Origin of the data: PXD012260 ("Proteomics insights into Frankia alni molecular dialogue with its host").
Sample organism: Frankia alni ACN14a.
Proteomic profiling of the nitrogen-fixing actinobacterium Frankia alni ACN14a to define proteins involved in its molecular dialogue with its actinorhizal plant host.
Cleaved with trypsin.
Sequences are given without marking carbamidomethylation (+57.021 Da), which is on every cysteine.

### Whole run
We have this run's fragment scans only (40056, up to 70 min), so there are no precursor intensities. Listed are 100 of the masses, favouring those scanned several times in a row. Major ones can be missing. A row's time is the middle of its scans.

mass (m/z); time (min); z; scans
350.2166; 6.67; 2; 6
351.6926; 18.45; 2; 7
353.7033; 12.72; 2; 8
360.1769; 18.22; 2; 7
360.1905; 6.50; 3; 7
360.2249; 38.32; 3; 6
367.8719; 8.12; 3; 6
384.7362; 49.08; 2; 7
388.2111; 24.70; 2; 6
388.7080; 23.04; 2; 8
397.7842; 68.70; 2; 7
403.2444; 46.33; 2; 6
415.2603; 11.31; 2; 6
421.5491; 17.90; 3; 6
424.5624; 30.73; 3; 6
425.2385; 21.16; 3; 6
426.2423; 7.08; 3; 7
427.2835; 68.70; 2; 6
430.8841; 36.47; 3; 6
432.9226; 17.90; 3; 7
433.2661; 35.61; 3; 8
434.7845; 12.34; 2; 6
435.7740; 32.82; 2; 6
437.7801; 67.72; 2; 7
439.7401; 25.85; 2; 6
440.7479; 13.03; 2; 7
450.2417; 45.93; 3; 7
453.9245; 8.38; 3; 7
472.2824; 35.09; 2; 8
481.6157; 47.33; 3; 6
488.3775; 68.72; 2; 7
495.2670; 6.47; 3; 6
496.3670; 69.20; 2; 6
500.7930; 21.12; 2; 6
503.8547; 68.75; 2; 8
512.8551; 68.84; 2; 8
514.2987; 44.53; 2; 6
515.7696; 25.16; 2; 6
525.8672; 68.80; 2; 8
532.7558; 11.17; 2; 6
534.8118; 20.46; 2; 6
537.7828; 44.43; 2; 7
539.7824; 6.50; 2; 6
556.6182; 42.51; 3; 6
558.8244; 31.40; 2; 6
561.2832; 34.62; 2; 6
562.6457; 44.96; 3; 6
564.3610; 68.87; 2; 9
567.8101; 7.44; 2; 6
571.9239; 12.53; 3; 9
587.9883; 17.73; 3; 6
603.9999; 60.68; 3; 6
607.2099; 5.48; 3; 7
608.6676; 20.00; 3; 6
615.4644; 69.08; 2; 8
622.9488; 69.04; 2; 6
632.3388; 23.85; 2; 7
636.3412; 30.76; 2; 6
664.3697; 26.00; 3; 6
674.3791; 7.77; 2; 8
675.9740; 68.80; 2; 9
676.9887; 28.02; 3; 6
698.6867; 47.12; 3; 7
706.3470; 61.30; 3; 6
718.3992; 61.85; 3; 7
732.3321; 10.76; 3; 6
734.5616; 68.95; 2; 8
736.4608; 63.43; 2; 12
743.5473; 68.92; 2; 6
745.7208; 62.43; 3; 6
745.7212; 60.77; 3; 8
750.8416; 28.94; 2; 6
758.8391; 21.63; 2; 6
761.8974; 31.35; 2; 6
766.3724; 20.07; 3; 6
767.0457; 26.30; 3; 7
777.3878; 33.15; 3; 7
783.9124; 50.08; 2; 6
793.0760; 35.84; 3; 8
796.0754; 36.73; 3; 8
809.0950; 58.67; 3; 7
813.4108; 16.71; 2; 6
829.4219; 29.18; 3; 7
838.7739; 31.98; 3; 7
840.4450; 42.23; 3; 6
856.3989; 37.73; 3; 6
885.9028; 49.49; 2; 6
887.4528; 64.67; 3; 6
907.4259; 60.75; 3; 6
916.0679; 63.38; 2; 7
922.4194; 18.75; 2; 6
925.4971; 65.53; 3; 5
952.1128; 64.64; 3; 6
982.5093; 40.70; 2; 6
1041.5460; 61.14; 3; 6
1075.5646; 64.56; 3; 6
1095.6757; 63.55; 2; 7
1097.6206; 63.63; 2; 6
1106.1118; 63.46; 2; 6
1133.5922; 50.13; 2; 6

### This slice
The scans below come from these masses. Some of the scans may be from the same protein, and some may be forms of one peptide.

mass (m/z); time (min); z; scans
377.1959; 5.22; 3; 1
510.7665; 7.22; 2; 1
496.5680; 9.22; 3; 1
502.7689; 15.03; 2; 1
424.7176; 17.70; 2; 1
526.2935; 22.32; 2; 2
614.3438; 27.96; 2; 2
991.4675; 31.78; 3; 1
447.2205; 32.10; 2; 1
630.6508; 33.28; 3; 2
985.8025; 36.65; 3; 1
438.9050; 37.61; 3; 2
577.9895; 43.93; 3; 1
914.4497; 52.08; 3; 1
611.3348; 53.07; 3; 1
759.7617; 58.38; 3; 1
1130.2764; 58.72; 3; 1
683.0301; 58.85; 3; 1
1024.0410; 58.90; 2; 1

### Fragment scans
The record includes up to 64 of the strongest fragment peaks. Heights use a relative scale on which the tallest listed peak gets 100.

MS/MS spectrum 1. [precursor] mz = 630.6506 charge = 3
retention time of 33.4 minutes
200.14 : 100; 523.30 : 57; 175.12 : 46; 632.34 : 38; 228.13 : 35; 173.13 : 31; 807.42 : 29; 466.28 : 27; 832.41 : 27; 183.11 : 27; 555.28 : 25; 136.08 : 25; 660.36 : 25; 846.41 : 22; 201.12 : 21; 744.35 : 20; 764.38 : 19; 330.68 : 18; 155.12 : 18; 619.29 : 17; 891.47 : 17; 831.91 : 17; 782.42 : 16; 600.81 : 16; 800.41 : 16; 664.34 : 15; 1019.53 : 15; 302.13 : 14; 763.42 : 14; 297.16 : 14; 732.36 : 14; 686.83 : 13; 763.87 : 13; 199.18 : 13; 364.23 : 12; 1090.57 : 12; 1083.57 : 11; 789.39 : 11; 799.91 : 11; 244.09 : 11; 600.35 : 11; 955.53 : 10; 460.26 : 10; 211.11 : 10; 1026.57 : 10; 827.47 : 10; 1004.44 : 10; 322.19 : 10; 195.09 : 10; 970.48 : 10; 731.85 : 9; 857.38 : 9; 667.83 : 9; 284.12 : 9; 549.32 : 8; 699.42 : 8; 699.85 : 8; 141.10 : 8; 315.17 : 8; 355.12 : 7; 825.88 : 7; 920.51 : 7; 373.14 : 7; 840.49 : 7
Best candidate: NLSIEDQAQQVDM(ox)VKR
Confidence: 99%
From: Inosine-5'-monophosphate dehydrogenase (guaB, Q0RRL5)
Annotation: [(175.12, "y1+"), (200.14, "a2+"), (211.11, "b2-NH3+"), (228.13, "b2+"), (297.16, "b3-H2O+"), (315.17, "b3+"), (355.12, "internal EDQ-H2O"), (373.14, "internal EDQ"), (549.32, "y4+"), (600.81, "y10-H2O++"), (664.34, "y5+"), (699.42, "y6-CH4SO+"), (699.85, "y12-CH4SO++"), (731.85, "y12++"), (732.36, "y12++ M+1"), (763.42, "y6+"), (799.91, "y14-CH4SO++"), (800.41, "y14-CH4SO++ M+1"), (827.47, "y7-CH4SO+"), (831.91, "y14++"), (832.41, "y14++ M+1"), (891.47, "y7+"), (955.53, "y8-CH4SO+"), (1019.53, "y8+"), (1026.57, "y9-CH4SO+"), (1090.57, "y9+")]

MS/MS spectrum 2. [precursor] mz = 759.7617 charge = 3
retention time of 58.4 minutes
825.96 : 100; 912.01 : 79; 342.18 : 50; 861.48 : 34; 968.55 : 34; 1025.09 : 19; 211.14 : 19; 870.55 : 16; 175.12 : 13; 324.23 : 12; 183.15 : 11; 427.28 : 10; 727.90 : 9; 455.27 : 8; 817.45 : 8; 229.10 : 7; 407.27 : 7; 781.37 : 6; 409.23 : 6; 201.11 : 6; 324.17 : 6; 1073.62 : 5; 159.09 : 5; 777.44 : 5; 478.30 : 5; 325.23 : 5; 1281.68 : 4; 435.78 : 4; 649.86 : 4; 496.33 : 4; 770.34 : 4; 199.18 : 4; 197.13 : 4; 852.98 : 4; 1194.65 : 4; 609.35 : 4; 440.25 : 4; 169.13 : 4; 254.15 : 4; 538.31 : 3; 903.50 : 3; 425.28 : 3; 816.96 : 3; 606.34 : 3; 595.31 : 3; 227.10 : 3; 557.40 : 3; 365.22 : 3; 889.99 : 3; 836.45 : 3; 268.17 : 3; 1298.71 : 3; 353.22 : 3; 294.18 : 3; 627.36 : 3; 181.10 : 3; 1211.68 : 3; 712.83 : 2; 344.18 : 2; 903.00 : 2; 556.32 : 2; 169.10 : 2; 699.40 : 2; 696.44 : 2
Best candidate: MPLITAPVGVSPEDALELLRR
Confidence: 99%
From: Inosine-5'-monophosphate dehydrogenase (guaB, Q0RRL5)
Annotation: [(169.10, "internal AP"), (169.13, "internal PV-CO"), (175.12, "y1+"), (183.15, "internal PL-CO"), (197.13, "internal PV"), (201.11, "a2+"), (211.14, "internal PL"), (227.10, "internal PE"), (229.10, "b2+"), (254.15, "internal PVG"), (268.17, "internal APV"), (324.17, "b3-H2O+"), (324.23, "internal PLI"), (342.18, "b3+"), (353.22, "internal PVGV"), (425.28, "internal PLIT"), (427.28, "y3-NH3+"), (435.78, "y7++"), (440.25, "internal PVGVS"), (455.27, "b4+"), (538.31, "b5-H2O+"), (556.32, "b5+"), (606.34, "y10++"), (609.35, "b6-H2O+"), (627.36, "b6+"), (649.86, "y11++"), (699.40, "y12++"), (727.90, "y13++"), (777.44, "y14++"), (816.96, "y15-H2O++"), (817.45, "y15-NH3++"), (825.96, "y15++"), (852.98, "y16-NH3++"), (861.48, "y16++"), (870.55, "y7+"), (903.00, "y17-H2O++"), (903.50, "y17-NH3++"), (912.01, "y17++"), (968.55, "y18++"), (1025.09, "y19++"), (1073.62, "y20++"), (1194.65, "y10-NH3+"), (1211.68, "y10+"), (1281.68, "y11-NH3+"), (1298.71, "y11+")]

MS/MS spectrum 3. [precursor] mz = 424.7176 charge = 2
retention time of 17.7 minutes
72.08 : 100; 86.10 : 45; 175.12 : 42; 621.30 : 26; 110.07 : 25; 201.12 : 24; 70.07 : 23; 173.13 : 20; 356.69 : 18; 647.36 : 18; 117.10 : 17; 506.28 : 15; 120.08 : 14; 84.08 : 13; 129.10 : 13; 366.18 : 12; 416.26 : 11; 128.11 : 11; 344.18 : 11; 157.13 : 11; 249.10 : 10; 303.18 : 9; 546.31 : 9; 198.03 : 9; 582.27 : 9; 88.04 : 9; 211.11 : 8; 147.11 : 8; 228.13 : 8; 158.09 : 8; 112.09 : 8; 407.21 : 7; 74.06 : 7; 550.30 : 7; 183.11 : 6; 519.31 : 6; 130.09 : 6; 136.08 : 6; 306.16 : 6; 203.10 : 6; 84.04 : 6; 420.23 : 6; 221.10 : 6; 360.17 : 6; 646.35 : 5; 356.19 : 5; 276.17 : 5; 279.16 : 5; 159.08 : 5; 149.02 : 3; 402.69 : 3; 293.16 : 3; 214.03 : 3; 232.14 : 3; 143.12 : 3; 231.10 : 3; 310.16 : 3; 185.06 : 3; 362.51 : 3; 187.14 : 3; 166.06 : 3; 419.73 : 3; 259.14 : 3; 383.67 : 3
Best candidate: VQDVMTR
Confidence: 99%
From: Inosine-5'-monophosphate dehydrogenase (guaB, Q0RRL5)
Annotation: [(72.08, "V immonium"), (74.06, "T immonium"), (84.04, "Q-NH3 immonium"), (88.04, "D immonium"), (112.09, "R-NH3 immonium"), (158.09, "y1-NH3+"), (175.12, "y1+"), (211.11, "b2-NH3+"), (228.13, "b2+"), (259.14, "y2-NH3+"), (276.17, "y2+"), (366.18, "y6-H2O++"), (407.21, "y3+"), (506.28, "y4+"), (621.30, "y5+")]

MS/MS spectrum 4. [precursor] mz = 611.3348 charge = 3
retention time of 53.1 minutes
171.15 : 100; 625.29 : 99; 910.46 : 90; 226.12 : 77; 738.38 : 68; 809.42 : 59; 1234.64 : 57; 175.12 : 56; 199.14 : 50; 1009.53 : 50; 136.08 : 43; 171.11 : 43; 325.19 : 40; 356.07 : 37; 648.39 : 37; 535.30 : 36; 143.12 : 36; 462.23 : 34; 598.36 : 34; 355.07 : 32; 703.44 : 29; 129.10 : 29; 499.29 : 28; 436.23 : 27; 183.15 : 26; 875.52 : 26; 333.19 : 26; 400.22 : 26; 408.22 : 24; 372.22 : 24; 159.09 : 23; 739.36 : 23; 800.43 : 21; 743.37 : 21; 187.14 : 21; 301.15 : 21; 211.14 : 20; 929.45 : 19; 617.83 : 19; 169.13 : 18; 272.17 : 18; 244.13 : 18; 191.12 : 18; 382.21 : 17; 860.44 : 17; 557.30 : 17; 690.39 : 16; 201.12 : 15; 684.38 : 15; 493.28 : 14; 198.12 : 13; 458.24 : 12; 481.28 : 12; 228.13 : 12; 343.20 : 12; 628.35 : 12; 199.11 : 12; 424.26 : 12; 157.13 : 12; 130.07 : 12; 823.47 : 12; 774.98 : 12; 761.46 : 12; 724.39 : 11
Best candidate: VVSGVGVPQVTAIYEASR
Confidence: 99%
From: Inosine-5'-monophosphate dehydrogenase (guaB, Q0RRL5)
Annotation: [(136.08, "Y immonium"), (171.15, "a2+"), (175.12, "y1+"), (198.12, "internal PQ-CO"), (199.14, "b2+"), (201.12, "internal VT"), (226.12, "internal PQ"), (228.13, "internal QV"), (244.13, "internal VSG"), (301.15, "internal SGVG"), (325.19, "b4-H2O+"), (333.19, "y3+"), (343.20, "b4+"), (382.21, "internal GVPQ"), (400.22, "internal QVTA"), (424.26, "b5-H2O+"), (462.23, "y4+"), (481.28, "b6-H2O+"), (499.29, "b6+"), (598.36, "b7+"), (617.83, "y11++"), (625.29, "y5+"), (738.38, "y6+"), (809.42, "y7+"), (823.47, "b9+"), (910.46, "y8+"), (1009.53, "y9+"), (1234.64, "y11+")]

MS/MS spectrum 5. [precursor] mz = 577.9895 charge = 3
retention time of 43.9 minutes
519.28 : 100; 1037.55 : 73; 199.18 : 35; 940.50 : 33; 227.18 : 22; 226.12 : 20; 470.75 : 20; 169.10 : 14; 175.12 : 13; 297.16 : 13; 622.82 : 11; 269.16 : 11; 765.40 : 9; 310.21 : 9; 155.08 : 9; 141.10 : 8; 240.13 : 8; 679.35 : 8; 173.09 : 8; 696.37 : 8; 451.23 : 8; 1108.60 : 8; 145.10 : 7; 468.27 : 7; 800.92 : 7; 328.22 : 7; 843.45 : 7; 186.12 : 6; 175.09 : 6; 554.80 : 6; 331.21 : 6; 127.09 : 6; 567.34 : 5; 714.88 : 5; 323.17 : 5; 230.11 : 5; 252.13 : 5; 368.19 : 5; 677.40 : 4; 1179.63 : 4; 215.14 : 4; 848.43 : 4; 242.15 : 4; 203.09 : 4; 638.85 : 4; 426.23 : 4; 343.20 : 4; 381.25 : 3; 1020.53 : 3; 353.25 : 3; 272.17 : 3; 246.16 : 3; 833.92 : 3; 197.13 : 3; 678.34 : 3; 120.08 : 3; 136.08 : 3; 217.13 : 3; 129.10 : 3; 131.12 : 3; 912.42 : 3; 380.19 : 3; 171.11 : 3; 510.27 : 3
Best candidate: LLTAGPAAPPFEVHGVR
Confidence: 99%
From: Uncharacterized protein (FRAAL6065, Q0RCY5)
Annotation: [(120.08, "F immonium"), (127.09, "internal GP-CO"), (141.10, "internal PA-CO"), (145.10, "internal TA-CO"), (155.08, "internal GP"), (169.10, "internal PA"), (173.09, "internal TA"), (175.12, "y1+"), (197.13, "internal LT-H2O"), (199.18, "a2+"), (215.14, "internal LT"), (226.12, "internal AGP"), (227.18, "b2+"), (230.11, "internal TAG"), (240.13, "internal PAA"), (297.16, "internal AGPA"), (310.21, "b3-H2O+"), (328.22, "b3+"), (331.21, "y3+"), (343.20, "internal LTAG"), (381.25, "b4-H2O+"), (468.27, "y4+"), (470.75, "y8++"), (510.27, "y9-H2O++"), (519.28, "y9++"), (554.80, "y10++"), (567.34, "y5+"), (638.85, "y12++"), (677.40, "b8-H2O+"), (679.35, "y6-NH3+"), (696.37, "y6+"), (843.45, "y7+"), (940.50, "y8+"), (1020.53, "y9-NH3+"), (1037.55, "y9+"), (1108.60, "y10+"), (1179.63, "y11+")]

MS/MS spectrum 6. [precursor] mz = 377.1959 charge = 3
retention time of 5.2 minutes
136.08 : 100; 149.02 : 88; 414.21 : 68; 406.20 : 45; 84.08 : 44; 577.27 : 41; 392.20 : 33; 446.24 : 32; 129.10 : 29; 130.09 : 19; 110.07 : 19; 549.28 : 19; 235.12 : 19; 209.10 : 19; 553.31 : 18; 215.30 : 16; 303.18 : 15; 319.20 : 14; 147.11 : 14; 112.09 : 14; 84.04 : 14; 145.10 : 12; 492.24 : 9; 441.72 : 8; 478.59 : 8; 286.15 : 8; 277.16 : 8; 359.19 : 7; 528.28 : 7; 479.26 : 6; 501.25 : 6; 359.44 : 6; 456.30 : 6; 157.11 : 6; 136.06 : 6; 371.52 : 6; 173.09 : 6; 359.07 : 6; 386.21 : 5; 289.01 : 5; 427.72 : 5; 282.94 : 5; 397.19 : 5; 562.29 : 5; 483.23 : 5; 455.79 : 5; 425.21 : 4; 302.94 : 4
Best candidate: REQYPHATK
Confidence: 99%
From: Inosine-5'-monophosphate dehydrogenase (guaB, Q0RRL5)
Annotation: [(84.04, "E-H2O immonium"), (84.08, "K-NH3 immonium"), (110.07, "H immonium"), (112.09, "R-NH3 immonium"), (129.10, "y1-H2O+"), (130.09, "y1-NH3+"), (136.08, "Y immonium"), (145.10, "internal AT-CO"), (147.11, "y1+"), (173.09, "internal AT"), (209.10, "internal HA"), (235.12, "internal PH"), (277.16, "y5++"), (286.15, "b2+"), (319.20, "y3+"), (371.52, "precursor-NH3+++"), (386.21, "a3+"), (397.19, "b3-NH3+"), (406.20, "b6++"), (414.21, "b3+"), (441.72, "b7++"), (483.23, "b8-H2O++"), (492.24, "b8++"), (549.28, "a4+"), (553.31, "y5+"), (577.27, "b4+")]

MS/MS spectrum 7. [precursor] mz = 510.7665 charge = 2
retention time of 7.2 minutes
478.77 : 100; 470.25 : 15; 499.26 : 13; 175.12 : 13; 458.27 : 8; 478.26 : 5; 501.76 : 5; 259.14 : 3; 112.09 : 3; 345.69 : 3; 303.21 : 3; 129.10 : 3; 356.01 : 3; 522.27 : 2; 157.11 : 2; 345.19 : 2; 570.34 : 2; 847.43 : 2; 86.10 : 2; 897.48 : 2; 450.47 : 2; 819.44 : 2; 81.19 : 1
Best candidate: RVQDVM(ox)TR
Confidence: 90%
From: Inosine-5'-monophosphate dehydrogenase (guaB, Q0RRL5)
Annotation: [(112.09, "R-NH3 immonium"), (157.11, "y1-H2O+"), (175.12, "y1+"), (259.14, "y2-NH3+"), (458.27, "y4-CH4SO+"), (478.77, "precursor-CH4SO++"), (499.26, "b4+"), (501.76, "precursor-H2O++"), (522.27, "y4+")]

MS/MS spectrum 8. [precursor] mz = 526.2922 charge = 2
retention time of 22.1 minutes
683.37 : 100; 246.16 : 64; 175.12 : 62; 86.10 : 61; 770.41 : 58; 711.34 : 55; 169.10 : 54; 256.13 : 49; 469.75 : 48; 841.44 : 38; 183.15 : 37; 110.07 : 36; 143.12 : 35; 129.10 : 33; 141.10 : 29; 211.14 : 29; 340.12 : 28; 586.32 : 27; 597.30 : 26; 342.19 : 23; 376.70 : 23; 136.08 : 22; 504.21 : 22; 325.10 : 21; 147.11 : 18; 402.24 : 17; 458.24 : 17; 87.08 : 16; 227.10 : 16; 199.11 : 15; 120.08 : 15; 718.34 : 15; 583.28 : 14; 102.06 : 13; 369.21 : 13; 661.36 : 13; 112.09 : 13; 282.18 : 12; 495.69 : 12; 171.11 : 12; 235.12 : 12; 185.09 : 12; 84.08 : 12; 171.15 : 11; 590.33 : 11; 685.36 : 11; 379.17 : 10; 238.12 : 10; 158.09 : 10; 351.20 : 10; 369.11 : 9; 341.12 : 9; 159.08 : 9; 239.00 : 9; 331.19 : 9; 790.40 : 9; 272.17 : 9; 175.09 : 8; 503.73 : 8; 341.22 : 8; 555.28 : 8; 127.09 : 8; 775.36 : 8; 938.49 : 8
Best candidate: LPASPPSPSAK
Confidence: 99%
From: Uncharacterized protein (FRAAL6065, Q0RCY5)
Annotation: [(84.08, "K-NH3 immonium"), (86.10, "L/I immonium"), (129.10, "y1-H2O+"), (147.11, "y1+"), (183.15, "a2+"), (211.14, "b2+"), (238.12, "internal PAS-H2O"), (256.13, "internal PAS"), (282.18, "b3+"), (341.22, "a4+"), (342.19, "y7++"), (351.20, "b4-H2O+"), (369.21, "b4+"), (376.70, "y8-H2O++"), (402.24, "y4+"), (469.75, "y10++"), (586.32, "y6+"), (683.37, "y7+"), (770.41, "y8+"), (841.44, "y9+"), (938.49, "y10+")]

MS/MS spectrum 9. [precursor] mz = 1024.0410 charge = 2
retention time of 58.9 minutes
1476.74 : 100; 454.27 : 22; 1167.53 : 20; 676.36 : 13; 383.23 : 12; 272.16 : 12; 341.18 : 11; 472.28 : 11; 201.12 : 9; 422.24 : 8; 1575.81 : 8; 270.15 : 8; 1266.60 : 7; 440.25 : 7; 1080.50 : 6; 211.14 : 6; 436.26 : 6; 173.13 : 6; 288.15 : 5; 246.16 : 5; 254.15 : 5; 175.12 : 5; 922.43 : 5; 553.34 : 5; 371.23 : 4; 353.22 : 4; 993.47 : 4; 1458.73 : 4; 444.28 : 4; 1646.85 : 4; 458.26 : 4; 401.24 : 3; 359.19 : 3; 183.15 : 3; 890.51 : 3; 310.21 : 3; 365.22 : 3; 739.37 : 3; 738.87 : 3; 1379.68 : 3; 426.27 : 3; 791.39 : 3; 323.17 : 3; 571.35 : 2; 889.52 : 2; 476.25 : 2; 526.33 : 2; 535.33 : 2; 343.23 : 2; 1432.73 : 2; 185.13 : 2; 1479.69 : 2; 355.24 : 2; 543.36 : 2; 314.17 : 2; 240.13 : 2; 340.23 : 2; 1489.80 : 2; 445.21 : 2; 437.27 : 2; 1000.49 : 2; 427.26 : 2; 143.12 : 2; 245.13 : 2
Best candidate: SISLAVPLVSSAMDTVTEAR
Confidence: 99%
From: Inosine-5'-monophosphate dehydrogenase (guaB, Q0RRL5)
Annotation: [(173.13, "a2+"), (175.12, "y1+"), (183.15, "internal PL-CO"), (185.13, "internal LA"), (201.12, "b2+"), (211.14, "internal PL"), (246.16, "y2+"), (254.15, "internal SLA-H2O"), (270.15, "b3-H2O+"), (272.16, "internal SLA"), (288.15, "b3+"), (310.21, "internal VPL"), (371.23, "internal SLAV"), (383.23, "b4-H2O+"), (401.24, "b4+"), (444.28, "a5+"), (454.27, "b5-H2O+"), (472.28, "b5+"), (476.25, "y4+"), (553.34, "b6-H2O+"), (571.35, "b6+"), (676.36, "y6+"), (738.87, "y14++"), (739.37, "y14++ M+1"), (791.39, "y7+"), (922.43, "y8+"), (993.47, "y9+"), (1080.50, "y10+"), (1167.53, "y11+"), (1266.60, "y12+"), (1379.68, "y13+"), (1458.73, "y14-H2O+"), (1476.74, "y14+"), (1575.81, "y15+"), (1646.85, "y16+")]

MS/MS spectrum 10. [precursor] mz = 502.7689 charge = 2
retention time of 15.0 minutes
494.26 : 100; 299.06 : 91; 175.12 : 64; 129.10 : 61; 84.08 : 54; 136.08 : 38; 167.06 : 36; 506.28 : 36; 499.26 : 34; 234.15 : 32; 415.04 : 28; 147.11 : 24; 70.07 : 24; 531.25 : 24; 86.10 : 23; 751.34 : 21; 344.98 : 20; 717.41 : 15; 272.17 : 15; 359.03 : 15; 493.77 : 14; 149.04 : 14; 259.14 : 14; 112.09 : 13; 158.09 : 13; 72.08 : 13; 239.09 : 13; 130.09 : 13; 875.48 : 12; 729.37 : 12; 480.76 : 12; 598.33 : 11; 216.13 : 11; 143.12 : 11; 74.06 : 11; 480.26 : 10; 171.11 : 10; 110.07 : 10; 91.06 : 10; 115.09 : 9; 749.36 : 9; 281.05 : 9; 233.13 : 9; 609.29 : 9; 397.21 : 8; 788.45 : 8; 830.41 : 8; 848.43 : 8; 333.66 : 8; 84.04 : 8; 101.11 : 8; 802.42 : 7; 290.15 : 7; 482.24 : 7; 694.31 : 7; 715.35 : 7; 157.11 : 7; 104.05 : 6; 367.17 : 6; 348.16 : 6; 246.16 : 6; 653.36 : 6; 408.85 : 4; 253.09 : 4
Compared with scan 7, the neutral mass is about 16.00 Da lighter. Recurring here: scan 7's b4+ and y1+. Shifted by that mass: scan 7's y4+ to 506.28.
Best candidate: RVQDVMTR
Confidence: 99%
From: Inosine-5'-monophosphate dehydrogenase (guaB, Q0RRL5)
Annotation: [(72.08, "V immonium"), (74.06, "T immonium"), (84.04, "Q-NH3 immonium"), (104.05, "M immonium"), (112.09, "R-NH3 immonium"), (157.11, "y1-H2O+"), (158.09, "y1-NH3+"), (175.12, "y1+"), (259.14, "y2-NH3+"), (482.24, "b4-NH3+"), (494.26, "precursor-NH3++"), (499.26, "b4+"), (506.28, "y4+"), (598.33, "b5+"), (729.37, "b6+"), (749.36, "y6+"), (848.43, "y7+")]
Likely interfering peptide: TSRGEYGM(ox)DPYSK, charge 3, m/z 502.89; its peaks: y1+ 147.11, y2+ 234.15, y3+ 397.21, b5+ 531.25, y5+ 609.29, b6+ 694.31, b7+ 751.34

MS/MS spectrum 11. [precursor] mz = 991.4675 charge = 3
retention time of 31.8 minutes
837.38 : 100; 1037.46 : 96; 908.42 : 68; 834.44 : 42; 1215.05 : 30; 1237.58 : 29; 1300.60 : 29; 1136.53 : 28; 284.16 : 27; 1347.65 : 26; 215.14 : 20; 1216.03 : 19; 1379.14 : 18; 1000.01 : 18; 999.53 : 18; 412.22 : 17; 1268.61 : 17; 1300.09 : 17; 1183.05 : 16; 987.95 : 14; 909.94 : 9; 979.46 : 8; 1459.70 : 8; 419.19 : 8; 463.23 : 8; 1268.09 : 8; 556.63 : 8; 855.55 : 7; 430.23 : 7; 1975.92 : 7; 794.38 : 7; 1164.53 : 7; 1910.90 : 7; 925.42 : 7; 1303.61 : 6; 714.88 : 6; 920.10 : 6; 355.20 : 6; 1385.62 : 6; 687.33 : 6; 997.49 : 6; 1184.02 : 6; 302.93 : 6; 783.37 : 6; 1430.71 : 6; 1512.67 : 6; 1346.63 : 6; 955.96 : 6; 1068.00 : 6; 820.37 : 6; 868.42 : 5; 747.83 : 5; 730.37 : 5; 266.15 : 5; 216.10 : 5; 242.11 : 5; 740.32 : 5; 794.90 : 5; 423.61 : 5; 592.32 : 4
Best candidate: ITSAGLTESHPHDIQM(ox)TVEAPNYNSSR via the M+1 peak
Confidence: 99%
From: Inosine-5'-monophosphate dehydrogenase (guaB, Q0RRL5)
Annotation: [(215.14, "b2+"), (216.10, "internal SAG"), (284.16, "b3-H2O+"), (355.20, "b4-H2O+"), (412.22, "b5-H2O+"), (419.19, "y7++"), (430.23, "b5+"), (463.23, "y4+"), (730.37, "b14++"), (740.32, "y6+"), (747.83, "y13-H2O++"), (794.38, "b15++"), (820.37, "y7-NH3+"), (837.38, "y7+"), (908.42, "y8+"), (909.94, "b17-NH3++"), (979.46, "y17-NH3++"), (987.95, "y17++"), (997.49, "b10+"), (1037.46, "y9+"), (1068.00, "b20++"), (1136.53, "y10+"), (1164.53, "y20++"), (1215.05, "y21++"), (1237.58, "y11+"), (1268.09, "y23-CH4SO++"), (1300.09, "y23++"), (1303.61, "b24-NH3++"), (1346.63, "b13+"), (1379.14, "y25++"), (1459.70, "b14+"), (1512.67, "y13+"), (1910.90, "y17-CH4SO+")]

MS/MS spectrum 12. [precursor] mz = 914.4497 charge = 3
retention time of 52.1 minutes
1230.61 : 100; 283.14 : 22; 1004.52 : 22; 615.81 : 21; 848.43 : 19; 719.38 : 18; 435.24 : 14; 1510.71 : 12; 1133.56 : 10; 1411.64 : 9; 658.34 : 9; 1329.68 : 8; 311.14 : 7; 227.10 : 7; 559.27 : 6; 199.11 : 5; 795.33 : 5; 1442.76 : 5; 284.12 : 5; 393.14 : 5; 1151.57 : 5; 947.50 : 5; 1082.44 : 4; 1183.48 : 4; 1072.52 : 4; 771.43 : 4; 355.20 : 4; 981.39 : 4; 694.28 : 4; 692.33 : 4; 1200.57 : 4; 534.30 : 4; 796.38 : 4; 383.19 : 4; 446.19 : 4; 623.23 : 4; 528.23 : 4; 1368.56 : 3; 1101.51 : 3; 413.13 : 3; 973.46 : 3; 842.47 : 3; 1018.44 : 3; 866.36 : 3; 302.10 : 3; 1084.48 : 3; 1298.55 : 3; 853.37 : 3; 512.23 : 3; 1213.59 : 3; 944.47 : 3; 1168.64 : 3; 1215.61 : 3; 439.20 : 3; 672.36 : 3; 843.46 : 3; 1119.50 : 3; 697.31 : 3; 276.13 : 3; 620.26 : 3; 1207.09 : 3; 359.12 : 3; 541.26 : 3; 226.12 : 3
Best candidate: YFQDDALSDDKLVPEGVEGQVPYR via the M+1 peak
Confidence: 90%
From: Inosine-5'-monophosphate dehydrogenase (guaB, Q0RRL5)
Annotation: [(199.11, "internal PE-CO"), (227.10, "internal PE"), (276.13, "internal FQ"), (283.14, "a2+"), (302.10, "internal DDA"), (311.14, "b2+"), (359.12, "internal QDD"), (383.19, "internal VPEG"), (435.24, "y3+"), (439.20, "b3+"), (446.19, "internal SDDK"), (512.23, "internal PEGVE"), (534.30, "y4+"), (615.81, "y11++"), (697.31, "b12-H2O++"), (719.38, "y6+"), (848.43, "y7+"), (853.37, "b7+"), (944.47, "y17++"), (947.50, "y8+"), (1004.52, "y9+"), (1133.56, "y10+"), (1151.57, "y21++"), (1207.09, "y22-NH3++"), (1213.59, "y11-NH3+"), (1230.61, "y11+"), (1298.55, "b11+"), (1329.68, "y12+"), (1411.64, "b12+"), (1442.76, "y13+"), (1510.71, "b13+")]

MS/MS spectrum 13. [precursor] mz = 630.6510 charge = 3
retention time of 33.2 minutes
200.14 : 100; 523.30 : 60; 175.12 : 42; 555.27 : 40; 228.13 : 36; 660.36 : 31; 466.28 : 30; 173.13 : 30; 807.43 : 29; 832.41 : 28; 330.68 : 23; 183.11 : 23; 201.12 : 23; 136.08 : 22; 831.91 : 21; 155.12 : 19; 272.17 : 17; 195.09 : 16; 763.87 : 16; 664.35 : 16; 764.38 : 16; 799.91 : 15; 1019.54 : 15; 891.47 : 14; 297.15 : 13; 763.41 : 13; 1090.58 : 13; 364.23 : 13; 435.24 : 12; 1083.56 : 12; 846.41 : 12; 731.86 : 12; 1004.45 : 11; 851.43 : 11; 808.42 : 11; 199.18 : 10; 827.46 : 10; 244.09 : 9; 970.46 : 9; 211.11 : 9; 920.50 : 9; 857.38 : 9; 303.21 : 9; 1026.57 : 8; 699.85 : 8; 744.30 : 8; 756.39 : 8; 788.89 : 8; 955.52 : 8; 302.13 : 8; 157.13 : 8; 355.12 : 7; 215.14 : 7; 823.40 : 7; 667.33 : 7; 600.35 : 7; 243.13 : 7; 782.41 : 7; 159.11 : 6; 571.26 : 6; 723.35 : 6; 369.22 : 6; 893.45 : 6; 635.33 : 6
Same precursor as scan 1 and at about the same time. The peaks in common include that scan's y1+, y5+, y6+, y7+, y8+, y9+, y12++ and y14++.
Best candidate: NLSIEDQAQQVDM(ox)VKR
Confidence: 99%
From: Inosine-5'-monophosphate dehydrogenase (guaB, Q0RRL5)
Annotation: [(175.12, "y1+"), (200.14, "a2+"), (211.11, "b2-NH3+"), (228.13, "b2+"), (297.15, "b3-H2O+"), (303.21, "y2+"), (600.35, "y5-CH4SO+"), (635.33, "y11-CH4SO++"), (664.35, "y5+"), (667.33, "y11++"), (699.85, "y12-CH4SO++"), (723.35, "y12-NH3++"), (731.86, "y12++"), (763.41, "y6+"), (799.91, "y14-CH4SO++"), (823.40, "y14-NH3++"), (831.91, "y14++"), (832.41, "y14++ M+1"), (891.47, "y7+"), (1019.54, "y8+"), (1026.57, "y9-CH4SO+"), (1090.58, "y9+")]

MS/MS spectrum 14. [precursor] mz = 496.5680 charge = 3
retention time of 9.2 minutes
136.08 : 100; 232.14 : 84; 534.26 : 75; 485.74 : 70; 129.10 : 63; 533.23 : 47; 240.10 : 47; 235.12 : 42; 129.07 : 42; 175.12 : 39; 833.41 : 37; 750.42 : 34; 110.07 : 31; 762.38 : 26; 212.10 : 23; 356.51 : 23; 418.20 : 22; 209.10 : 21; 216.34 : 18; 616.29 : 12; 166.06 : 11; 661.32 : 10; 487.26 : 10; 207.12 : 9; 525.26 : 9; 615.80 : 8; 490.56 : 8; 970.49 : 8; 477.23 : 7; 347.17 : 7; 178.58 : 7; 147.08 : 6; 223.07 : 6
Best candidate: EQYPHATKDADGR
Confidence: 99%
From: Inosine-5'-monophosphate dehydrogenase (guaB, Q0RRL5)
Annotation: [(110.07, "H immonium"), (136.08, "Y immonium"), (175.12, "y1+"), (207.12, "internal PH-CO"), (209.10, "internal HA"), (232.14, "y2+"), (235.12, "internal PH"), (240.10, "b2-H2O+"), (347.17, "y3+"), (356.51, "y10+++"), (418.20, "y4+"), (477.23, "y9-NH3++"), (485.74, "y9++"), (490.56, "precursor-H2O+++"), (525.26, "y10-H2O++"), (533.23, "y5+"), (534.26, "y10++"), (615.80, "y11++"), (661.32, "y6+"), (762.38, "y7+"), (833.41, "y8+"), (970.49, "y9+")]

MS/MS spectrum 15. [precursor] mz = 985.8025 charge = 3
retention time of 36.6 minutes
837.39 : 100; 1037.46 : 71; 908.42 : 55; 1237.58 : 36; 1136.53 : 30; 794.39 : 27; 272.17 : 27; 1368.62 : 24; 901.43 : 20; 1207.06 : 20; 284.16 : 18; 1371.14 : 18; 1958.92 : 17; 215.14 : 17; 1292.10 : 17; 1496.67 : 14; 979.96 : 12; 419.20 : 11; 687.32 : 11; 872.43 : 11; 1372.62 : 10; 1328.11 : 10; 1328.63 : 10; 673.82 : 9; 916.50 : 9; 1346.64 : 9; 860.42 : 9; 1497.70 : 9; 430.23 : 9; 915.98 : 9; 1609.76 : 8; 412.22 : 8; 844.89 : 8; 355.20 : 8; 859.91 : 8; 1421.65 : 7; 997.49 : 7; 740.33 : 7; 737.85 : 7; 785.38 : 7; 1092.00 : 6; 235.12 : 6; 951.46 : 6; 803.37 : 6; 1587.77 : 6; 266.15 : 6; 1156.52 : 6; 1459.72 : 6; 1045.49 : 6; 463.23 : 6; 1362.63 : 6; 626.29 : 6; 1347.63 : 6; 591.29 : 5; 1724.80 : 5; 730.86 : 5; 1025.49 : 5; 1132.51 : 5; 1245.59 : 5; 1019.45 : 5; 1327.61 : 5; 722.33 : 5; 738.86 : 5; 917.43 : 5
Best candidate: ITSAGLTESHPHDIQMTVEAPNYNSSR
Confidence: 99%
From: Inosine-5'-monophosphate dehydrogenase (guaB, Q0RRL5)
Annotation: [(215.14, "b2+"), (235.12, "internal HP"), (284.16, "b3-H2O+"), (355.20, "b4-H2O+"), (412.22, "b5-H2O+"), (419.20, "y7++"), (430.23, "b5+"), (463.23, "y4+"), (591.29, "internal PHDIQ"), (626.29, "y5+"), (673.82, "b13++"), (722.33, "y6-H2O+"), (740.33, "y6+"), (785.38, "b15-H2O++"), (794.39, "b15++"), (837.39, "y7+"), (859.91, "b16++"), (860.42, "b16++ M+1"), (901.43, "b17-H2O++"), (908.42, "y8+"), (951.46, "b18-NH3++"), (979.96, "y17++"), (997.49, "b10+"), (1019.45, "y9-H2O+"), (1037.46, "y9+"), (1092.00, "y19++"), (1136.53, "y10+"), (1156.52, "y20++"), (1207.06, "y21++"), (1237.58, "y11+"), (1292.10, "y23++"), (1327.61, "y24++"), (1328.11, "y24++ M+1"), (1328.63, "b13-H2O+"), (1346.64, "b13+"), (1347.63, "b25++"), (1362.63, "y25-NH3++"), (1368.62, "y12+"), (1371.14, "y25++"), (1421.65, "y26++"), (1459.72, "b14+"), (1496.67, "y13+"), (1587.77, "b15+"), (1609.76, "y14+"), (1724.80, "y15+"), (1958.92, "y17+")]

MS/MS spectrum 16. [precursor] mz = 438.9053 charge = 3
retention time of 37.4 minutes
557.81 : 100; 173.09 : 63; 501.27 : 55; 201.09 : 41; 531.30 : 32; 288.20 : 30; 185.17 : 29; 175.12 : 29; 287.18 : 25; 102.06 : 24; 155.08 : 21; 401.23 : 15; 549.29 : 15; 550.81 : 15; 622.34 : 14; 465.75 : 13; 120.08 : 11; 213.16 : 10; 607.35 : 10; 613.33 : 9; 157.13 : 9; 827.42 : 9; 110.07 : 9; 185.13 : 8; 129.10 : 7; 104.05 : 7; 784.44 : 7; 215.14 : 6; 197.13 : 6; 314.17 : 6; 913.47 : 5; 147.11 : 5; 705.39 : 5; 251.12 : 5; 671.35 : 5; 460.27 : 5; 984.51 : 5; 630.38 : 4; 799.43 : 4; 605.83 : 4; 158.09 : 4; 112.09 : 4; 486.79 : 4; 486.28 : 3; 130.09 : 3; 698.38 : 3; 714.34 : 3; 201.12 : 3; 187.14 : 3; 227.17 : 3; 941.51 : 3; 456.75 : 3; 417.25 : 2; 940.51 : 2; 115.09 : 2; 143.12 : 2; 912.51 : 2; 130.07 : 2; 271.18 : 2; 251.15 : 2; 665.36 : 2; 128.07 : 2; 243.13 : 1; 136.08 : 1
Best candidate: AELAELDRELR
Confidence: 99%
From: Uncharacterized protein (FRAAL6065, Q0RCY5)
Annotation: [(102.06, "E immonium"), (112.09, "R-NH3 immonium"), (157.13, "internal LA-CO"), (158.09, "y1-NH3+"), (173.09, "a2+"), (175.12, "y1+"), (185.13, "internal LA"), (201.09, "b2+"), (215.14, "internal EL-CO"), (243.13, "internal EL"), (271.18, "y2-NH3+"), (287.18, "y4++"), (288.20, "y2+"), (314.17, "b3+"), (401.23, "y6++"), (417.25, "y3+"), (456.75, "y7-H2O++"), (465.75, "y7++"), (501.27, "y8++"), (557.81, "y9++"), (613.33, "y10-H2O++"), (622.34, "y10++"), (671.35, "y5-NH3+"), (784.44, "y6-NH3+"), (913.47, "y7-NH3+"), (984.51, "y8-NH3+")]

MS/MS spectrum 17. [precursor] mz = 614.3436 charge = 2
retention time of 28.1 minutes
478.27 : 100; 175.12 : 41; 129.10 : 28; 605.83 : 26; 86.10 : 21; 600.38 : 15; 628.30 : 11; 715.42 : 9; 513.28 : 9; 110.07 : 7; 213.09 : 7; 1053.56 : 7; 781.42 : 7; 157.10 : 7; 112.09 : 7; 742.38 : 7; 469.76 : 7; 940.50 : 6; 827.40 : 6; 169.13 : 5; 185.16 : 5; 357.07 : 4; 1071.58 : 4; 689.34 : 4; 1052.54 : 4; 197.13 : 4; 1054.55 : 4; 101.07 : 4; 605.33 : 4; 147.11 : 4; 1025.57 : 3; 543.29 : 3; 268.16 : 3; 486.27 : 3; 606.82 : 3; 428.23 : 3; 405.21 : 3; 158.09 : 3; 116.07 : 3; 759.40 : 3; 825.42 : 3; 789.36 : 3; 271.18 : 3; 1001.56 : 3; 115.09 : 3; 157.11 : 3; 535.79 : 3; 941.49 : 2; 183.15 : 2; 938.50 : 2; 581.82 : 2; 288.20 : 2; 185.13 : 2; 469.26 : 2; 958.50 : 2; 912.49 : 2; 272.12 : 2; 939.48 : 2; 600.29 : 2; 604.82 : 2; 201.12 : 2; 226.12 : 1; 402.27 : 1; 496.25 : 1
Best candidate: RLQDDAQLIR
Confidence: 99%
From: Inosine-5'-monophosphate dehydrogenase (guaB, Q0RRL5)
Annotation: [(86.10, "L/I immonium"), (101.07, "Q immonium"), (112.09, "R-NH3 immonium"), (157.11, "y1-H2O+"), (158.09, "y1-NH3+"), (175.12, "y1+"), (271.18, "y2-NH3+"), (288.20, "y2+"), (496.25, "b4-NH3+"), (513.28, "b4+"), (600.38, "y5+"), (605.33, "precursor-H2O++"), (605.83, "precursor-NH3++"), (628.30, "b5+"), (715.42, "y6+"), (827.40, "b7+"), (912.49, "a8+"), (940.50, "b8+"), (941.49, "y8-NH3+"), (958.50, "y8+"), (1053.56, "b9+"), (1054.55, "y9-NH3+"), (1071.58, "y9+")]

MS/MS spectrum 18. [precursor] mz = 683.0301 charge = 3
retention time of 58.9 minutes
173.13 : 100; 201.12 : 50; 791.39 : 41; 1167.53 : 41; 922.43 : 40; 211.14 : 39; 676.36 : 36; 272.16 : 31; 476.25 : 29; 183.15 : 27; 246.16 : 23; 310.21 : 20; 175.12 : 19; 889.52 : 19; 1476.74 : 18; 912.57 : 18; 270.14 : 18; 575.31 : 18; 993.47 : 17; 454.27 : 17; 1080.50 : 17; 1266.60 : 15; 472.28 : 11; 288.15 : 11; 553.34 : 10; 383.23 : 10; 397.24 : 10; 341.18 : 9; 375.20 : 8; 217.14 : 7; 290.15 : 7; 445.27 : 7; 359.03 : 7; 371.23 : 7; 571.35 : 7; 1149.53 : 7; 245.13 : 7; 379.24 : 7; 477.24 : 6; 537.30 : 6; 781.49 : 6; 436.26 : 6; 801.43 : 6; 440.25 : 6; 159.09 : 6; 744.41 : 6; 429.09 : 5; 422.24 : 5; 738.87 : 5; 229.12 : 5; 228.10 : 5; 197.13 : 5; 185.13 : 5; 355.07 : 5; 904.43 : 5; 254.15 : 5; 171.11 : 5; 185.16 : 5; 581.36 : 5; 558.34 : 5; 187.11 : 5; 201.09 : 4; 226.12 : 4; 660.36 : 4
The same neutral mass as scan 9, at another charge and at about the same time. Shared peaks include that scan's y7+, y8+, y9+, y10+, y11+, y12+, y14+ and y14++.
Best candidate: SISLAVPLVSSAMDTVTEAR
Confidence: 99%
From: Inosine-5'-monophosphate dehydrogenase (guaB, Q0RRL5)
Annotation: [(171.11, "internal AV"), (173.13, "a2+"), (175.12, "y1+"), (183.15, "internal PL-CO"), (185.13, "internal LA"), (187.11, "internal VS"), (197.13, "internal VP"), (201.09, "internal EA"), (201.12, "b2+"), (211.14, "internal PL"), (246.16, "y2+"), (254.15, "internal SLA-H2O"), (270.14, "b3-H2O+"), (272.16, "internal SLA"), (288.15, "b3+"), (310.21, "internal VPL"), (371.23, "internal SLAV"), (375.20, "y3+"), (383.23, "b4-H2O+"), (397.24, "internal PLVS"), (454.27, "b5-H2O+"), (472.28, "b5+"), (476.25, "y4+"), (553.34, "b6-H2O+"), (571.35, "b6+"), (575.31, "y5+"), (676.36, "y6+"), (738.87, "y14++"), (781.49, "b8+"), (791.39, "y7+"), (904.43, "y8-H2O+"), (922.43, "y8+"), (993.47, "y9+"), (1080.50, "y10+"), (1149.53, "y11-H2O+"), (1167.53, "y11+"), (1266.60, "y12+"), (1476.74, "y14+")]

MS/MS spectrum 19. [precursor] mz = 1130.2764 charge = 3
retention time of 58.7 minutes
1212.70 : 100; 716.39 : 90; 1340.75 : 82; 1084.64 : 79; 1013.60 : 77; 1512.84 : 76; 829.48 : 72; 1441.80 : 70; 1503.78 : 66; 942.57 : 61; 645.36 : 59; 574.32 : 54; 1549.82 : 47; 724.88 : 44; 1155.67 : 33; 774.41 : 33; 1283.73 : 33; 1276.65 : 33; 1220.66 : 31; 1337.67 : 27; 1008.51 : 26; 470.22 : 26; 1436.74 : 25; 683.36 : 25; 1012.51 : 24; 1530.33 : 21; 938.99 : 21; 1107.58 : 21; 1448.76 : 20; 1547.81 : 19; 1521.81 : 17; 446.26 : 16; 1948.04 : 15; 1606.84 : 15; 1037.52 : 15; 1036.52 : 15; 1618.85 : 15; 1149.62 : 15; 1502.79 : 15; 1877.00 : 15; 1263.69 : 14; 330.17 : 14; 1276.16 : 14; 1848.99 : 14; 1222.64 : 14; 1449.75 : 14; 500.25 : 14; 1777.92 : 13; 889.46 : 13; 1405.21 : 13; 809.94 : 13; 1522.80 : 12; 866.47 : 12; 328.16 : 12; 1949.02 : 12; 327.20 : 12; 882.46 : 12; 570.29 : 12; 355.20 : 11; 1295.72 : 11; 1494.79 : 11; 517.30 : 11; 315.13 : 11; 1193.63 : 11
Best candidate: TDIPTGVDGRPLDVIGGNVATGAGAAALIAAGADAIK
Confidence: 99%
From: Inosine-5'-monophosphate dehydrogenase (guaB, Q0RRL5)
Annotation: [(315.13, "internal AGAD"), (327.20, "internal VIGG"), (328.16, "internal GGNV"), (330.17, "b3+"), (355.20, "internal PTGV"), (446.26, "y4+"), (470.22, "internal PTGVD"), (517.30, "y5+"), (574.32, "y6+"), (645.36, "y7+"), (716.39, "y8+"), (829.48, "y9+"), (889.46, "b18++"), (938.99, "b19++"), (942.57, "y10+"), (1012.51, "b10+"), (1013.60, "y11+"), (1084.64, "y12+"), (1155.67, "y13+"), (1212.70, "y14+"), (1222.64, "b12+"), (1283.73, "y15+"), (1295.72, "y29++"), (1337.67, "b13+"), (1340.75, "y16+"), (1436.74, "b14+"), (1441.80, "y17+"), (1512.84, "y18+"), (1521.81, "y34-NH3++"), (1530.33, "y34++"), (1549.82, "b15+"), (1606.84, "b16+"), (1777.92, "b18+"), (1848.99, "a19+"), (1877.00, "b19+"), (1948.04, "b20+")]

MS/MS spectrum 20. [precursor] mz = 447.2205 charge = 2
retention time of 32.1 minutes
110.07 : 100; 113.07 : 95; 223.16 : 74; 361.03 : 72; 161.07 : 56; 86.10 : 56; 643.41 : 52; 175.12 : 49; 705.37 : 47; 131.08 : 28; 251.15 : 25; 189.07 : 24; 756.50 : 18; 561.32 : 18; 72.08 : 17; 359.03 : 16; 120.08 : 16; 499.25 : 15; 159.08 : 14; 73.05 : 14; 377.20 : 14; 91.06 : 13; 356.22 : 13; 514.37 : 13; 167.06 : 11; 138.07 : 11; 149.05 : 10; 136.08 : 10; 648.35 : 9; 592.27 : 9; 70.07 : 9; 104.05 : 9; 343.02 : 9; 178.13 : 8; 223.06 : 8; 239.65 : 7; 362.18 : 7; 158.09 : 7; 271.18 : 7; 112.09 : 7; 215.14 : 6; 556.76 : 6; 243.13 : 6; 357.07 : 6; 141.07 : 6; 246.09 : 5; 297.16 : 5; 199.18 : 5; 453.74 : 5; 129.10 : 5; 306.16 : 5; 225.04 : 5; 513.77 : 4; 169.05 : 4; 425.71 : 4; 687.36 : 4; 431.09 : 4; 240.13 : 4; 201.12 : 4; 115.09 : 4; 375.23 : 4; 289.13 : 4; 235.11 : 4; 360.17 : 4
Best candidate: GMGSLAAMR
Confidence: 99%
From: Inosine-5'-monophosphate dehydrogenase (guaB, Q0RRL5)
Annotation: [(86.10, "L/I immonium"), (104.05, "M immonium"), (112.09, "R-NH3 immonium"), (158.09, "y1-NH3+"), (161.07, "a2+"), (175.12, "y1+"), (189.07, "b2+"), (246.09, "b3+"), (289.13, "y2-NH3+"), (306.16, "y2+"), (360.17, "y3-NH3+"), (377.20, "y3+"), (561.32, "y5+"), (648.35, "y6+"), (687.36, "y7-H2O+"), (705.37, "y7+")]

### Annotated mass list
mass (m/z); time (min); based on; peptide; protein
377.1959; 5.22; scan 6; REQYPHATK; guaB
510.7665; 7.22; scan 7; RVQDVM(ox)TR; guaB
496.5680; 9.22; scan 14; EQYPHATKDADGR; guaB
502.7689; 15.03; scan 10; RVQDVMTR; guaB
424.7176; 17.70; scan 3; VQDVMTR; guaB
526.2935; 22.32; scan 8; LPASPPSPSAK; Uncharacterized protein (Q0RCY5)
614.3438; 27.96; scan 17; RLQDDAQLIR; guaB
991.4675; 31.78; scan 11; ITSAGLTESHPHDIQM(ox)TVEAPNYNSSR via the M+1 peak; guaB
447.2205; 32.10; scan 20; GMGSLAAMR; guaB
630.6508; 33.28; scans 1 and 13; NLSIEDQAQQVDM(ox)VKR; guaB
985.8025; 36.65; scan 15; ITSAGLTESHPHDIQMTVEAPNYNSSR; guaB
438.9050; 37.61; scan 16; AELAELDRELR; Uncharacterized protein (Q0RCY5)
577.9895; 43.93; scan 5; LLTAGPAAPPFEVHGVR; Uncharacterized protein (Q0RCY5)
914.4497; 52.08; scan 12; YFQDDALSDDKLVPEGVEGQVPYR via the M+1 peak; guaB
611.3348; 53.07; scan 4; VVSGVGVPQVTAIYEASR; guaB
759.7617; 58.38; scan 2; MPLITAPVGVSPEDALELLRR; guaB
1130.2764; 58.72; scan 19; TDIPTGVDGRPLDVIGGNVATGAGAAALIAAGADAIK; guaB
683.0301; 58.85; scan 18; SISLAVPLVSSAMDTVTEAR; guaB
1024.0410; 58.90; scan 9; SISLAVPLVSSAMDTVTEAR; guaB

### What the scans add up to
- Scans 1, 2, 3, 4, 6, 7, 9, 10, 11, 12, 13, 14, 15, 17, 18, 19 and 20: 13 peptides of Inosine-5'-monophosphate dehydrogenase (guaB, Q0RRL5). These scans cover residues 47-66, 83-98, 158-186, 213-226, 275-311, 324-341, 402-410, 423-446 and 474-510 of its 510 residues.
- Scans 5, 8 and 16: 3 peptides of Uncharacterized protein (FRAAL6065, Q0RCY5). These scans cover residues 65-81, 86-96 and 207-217 of its 246 residues.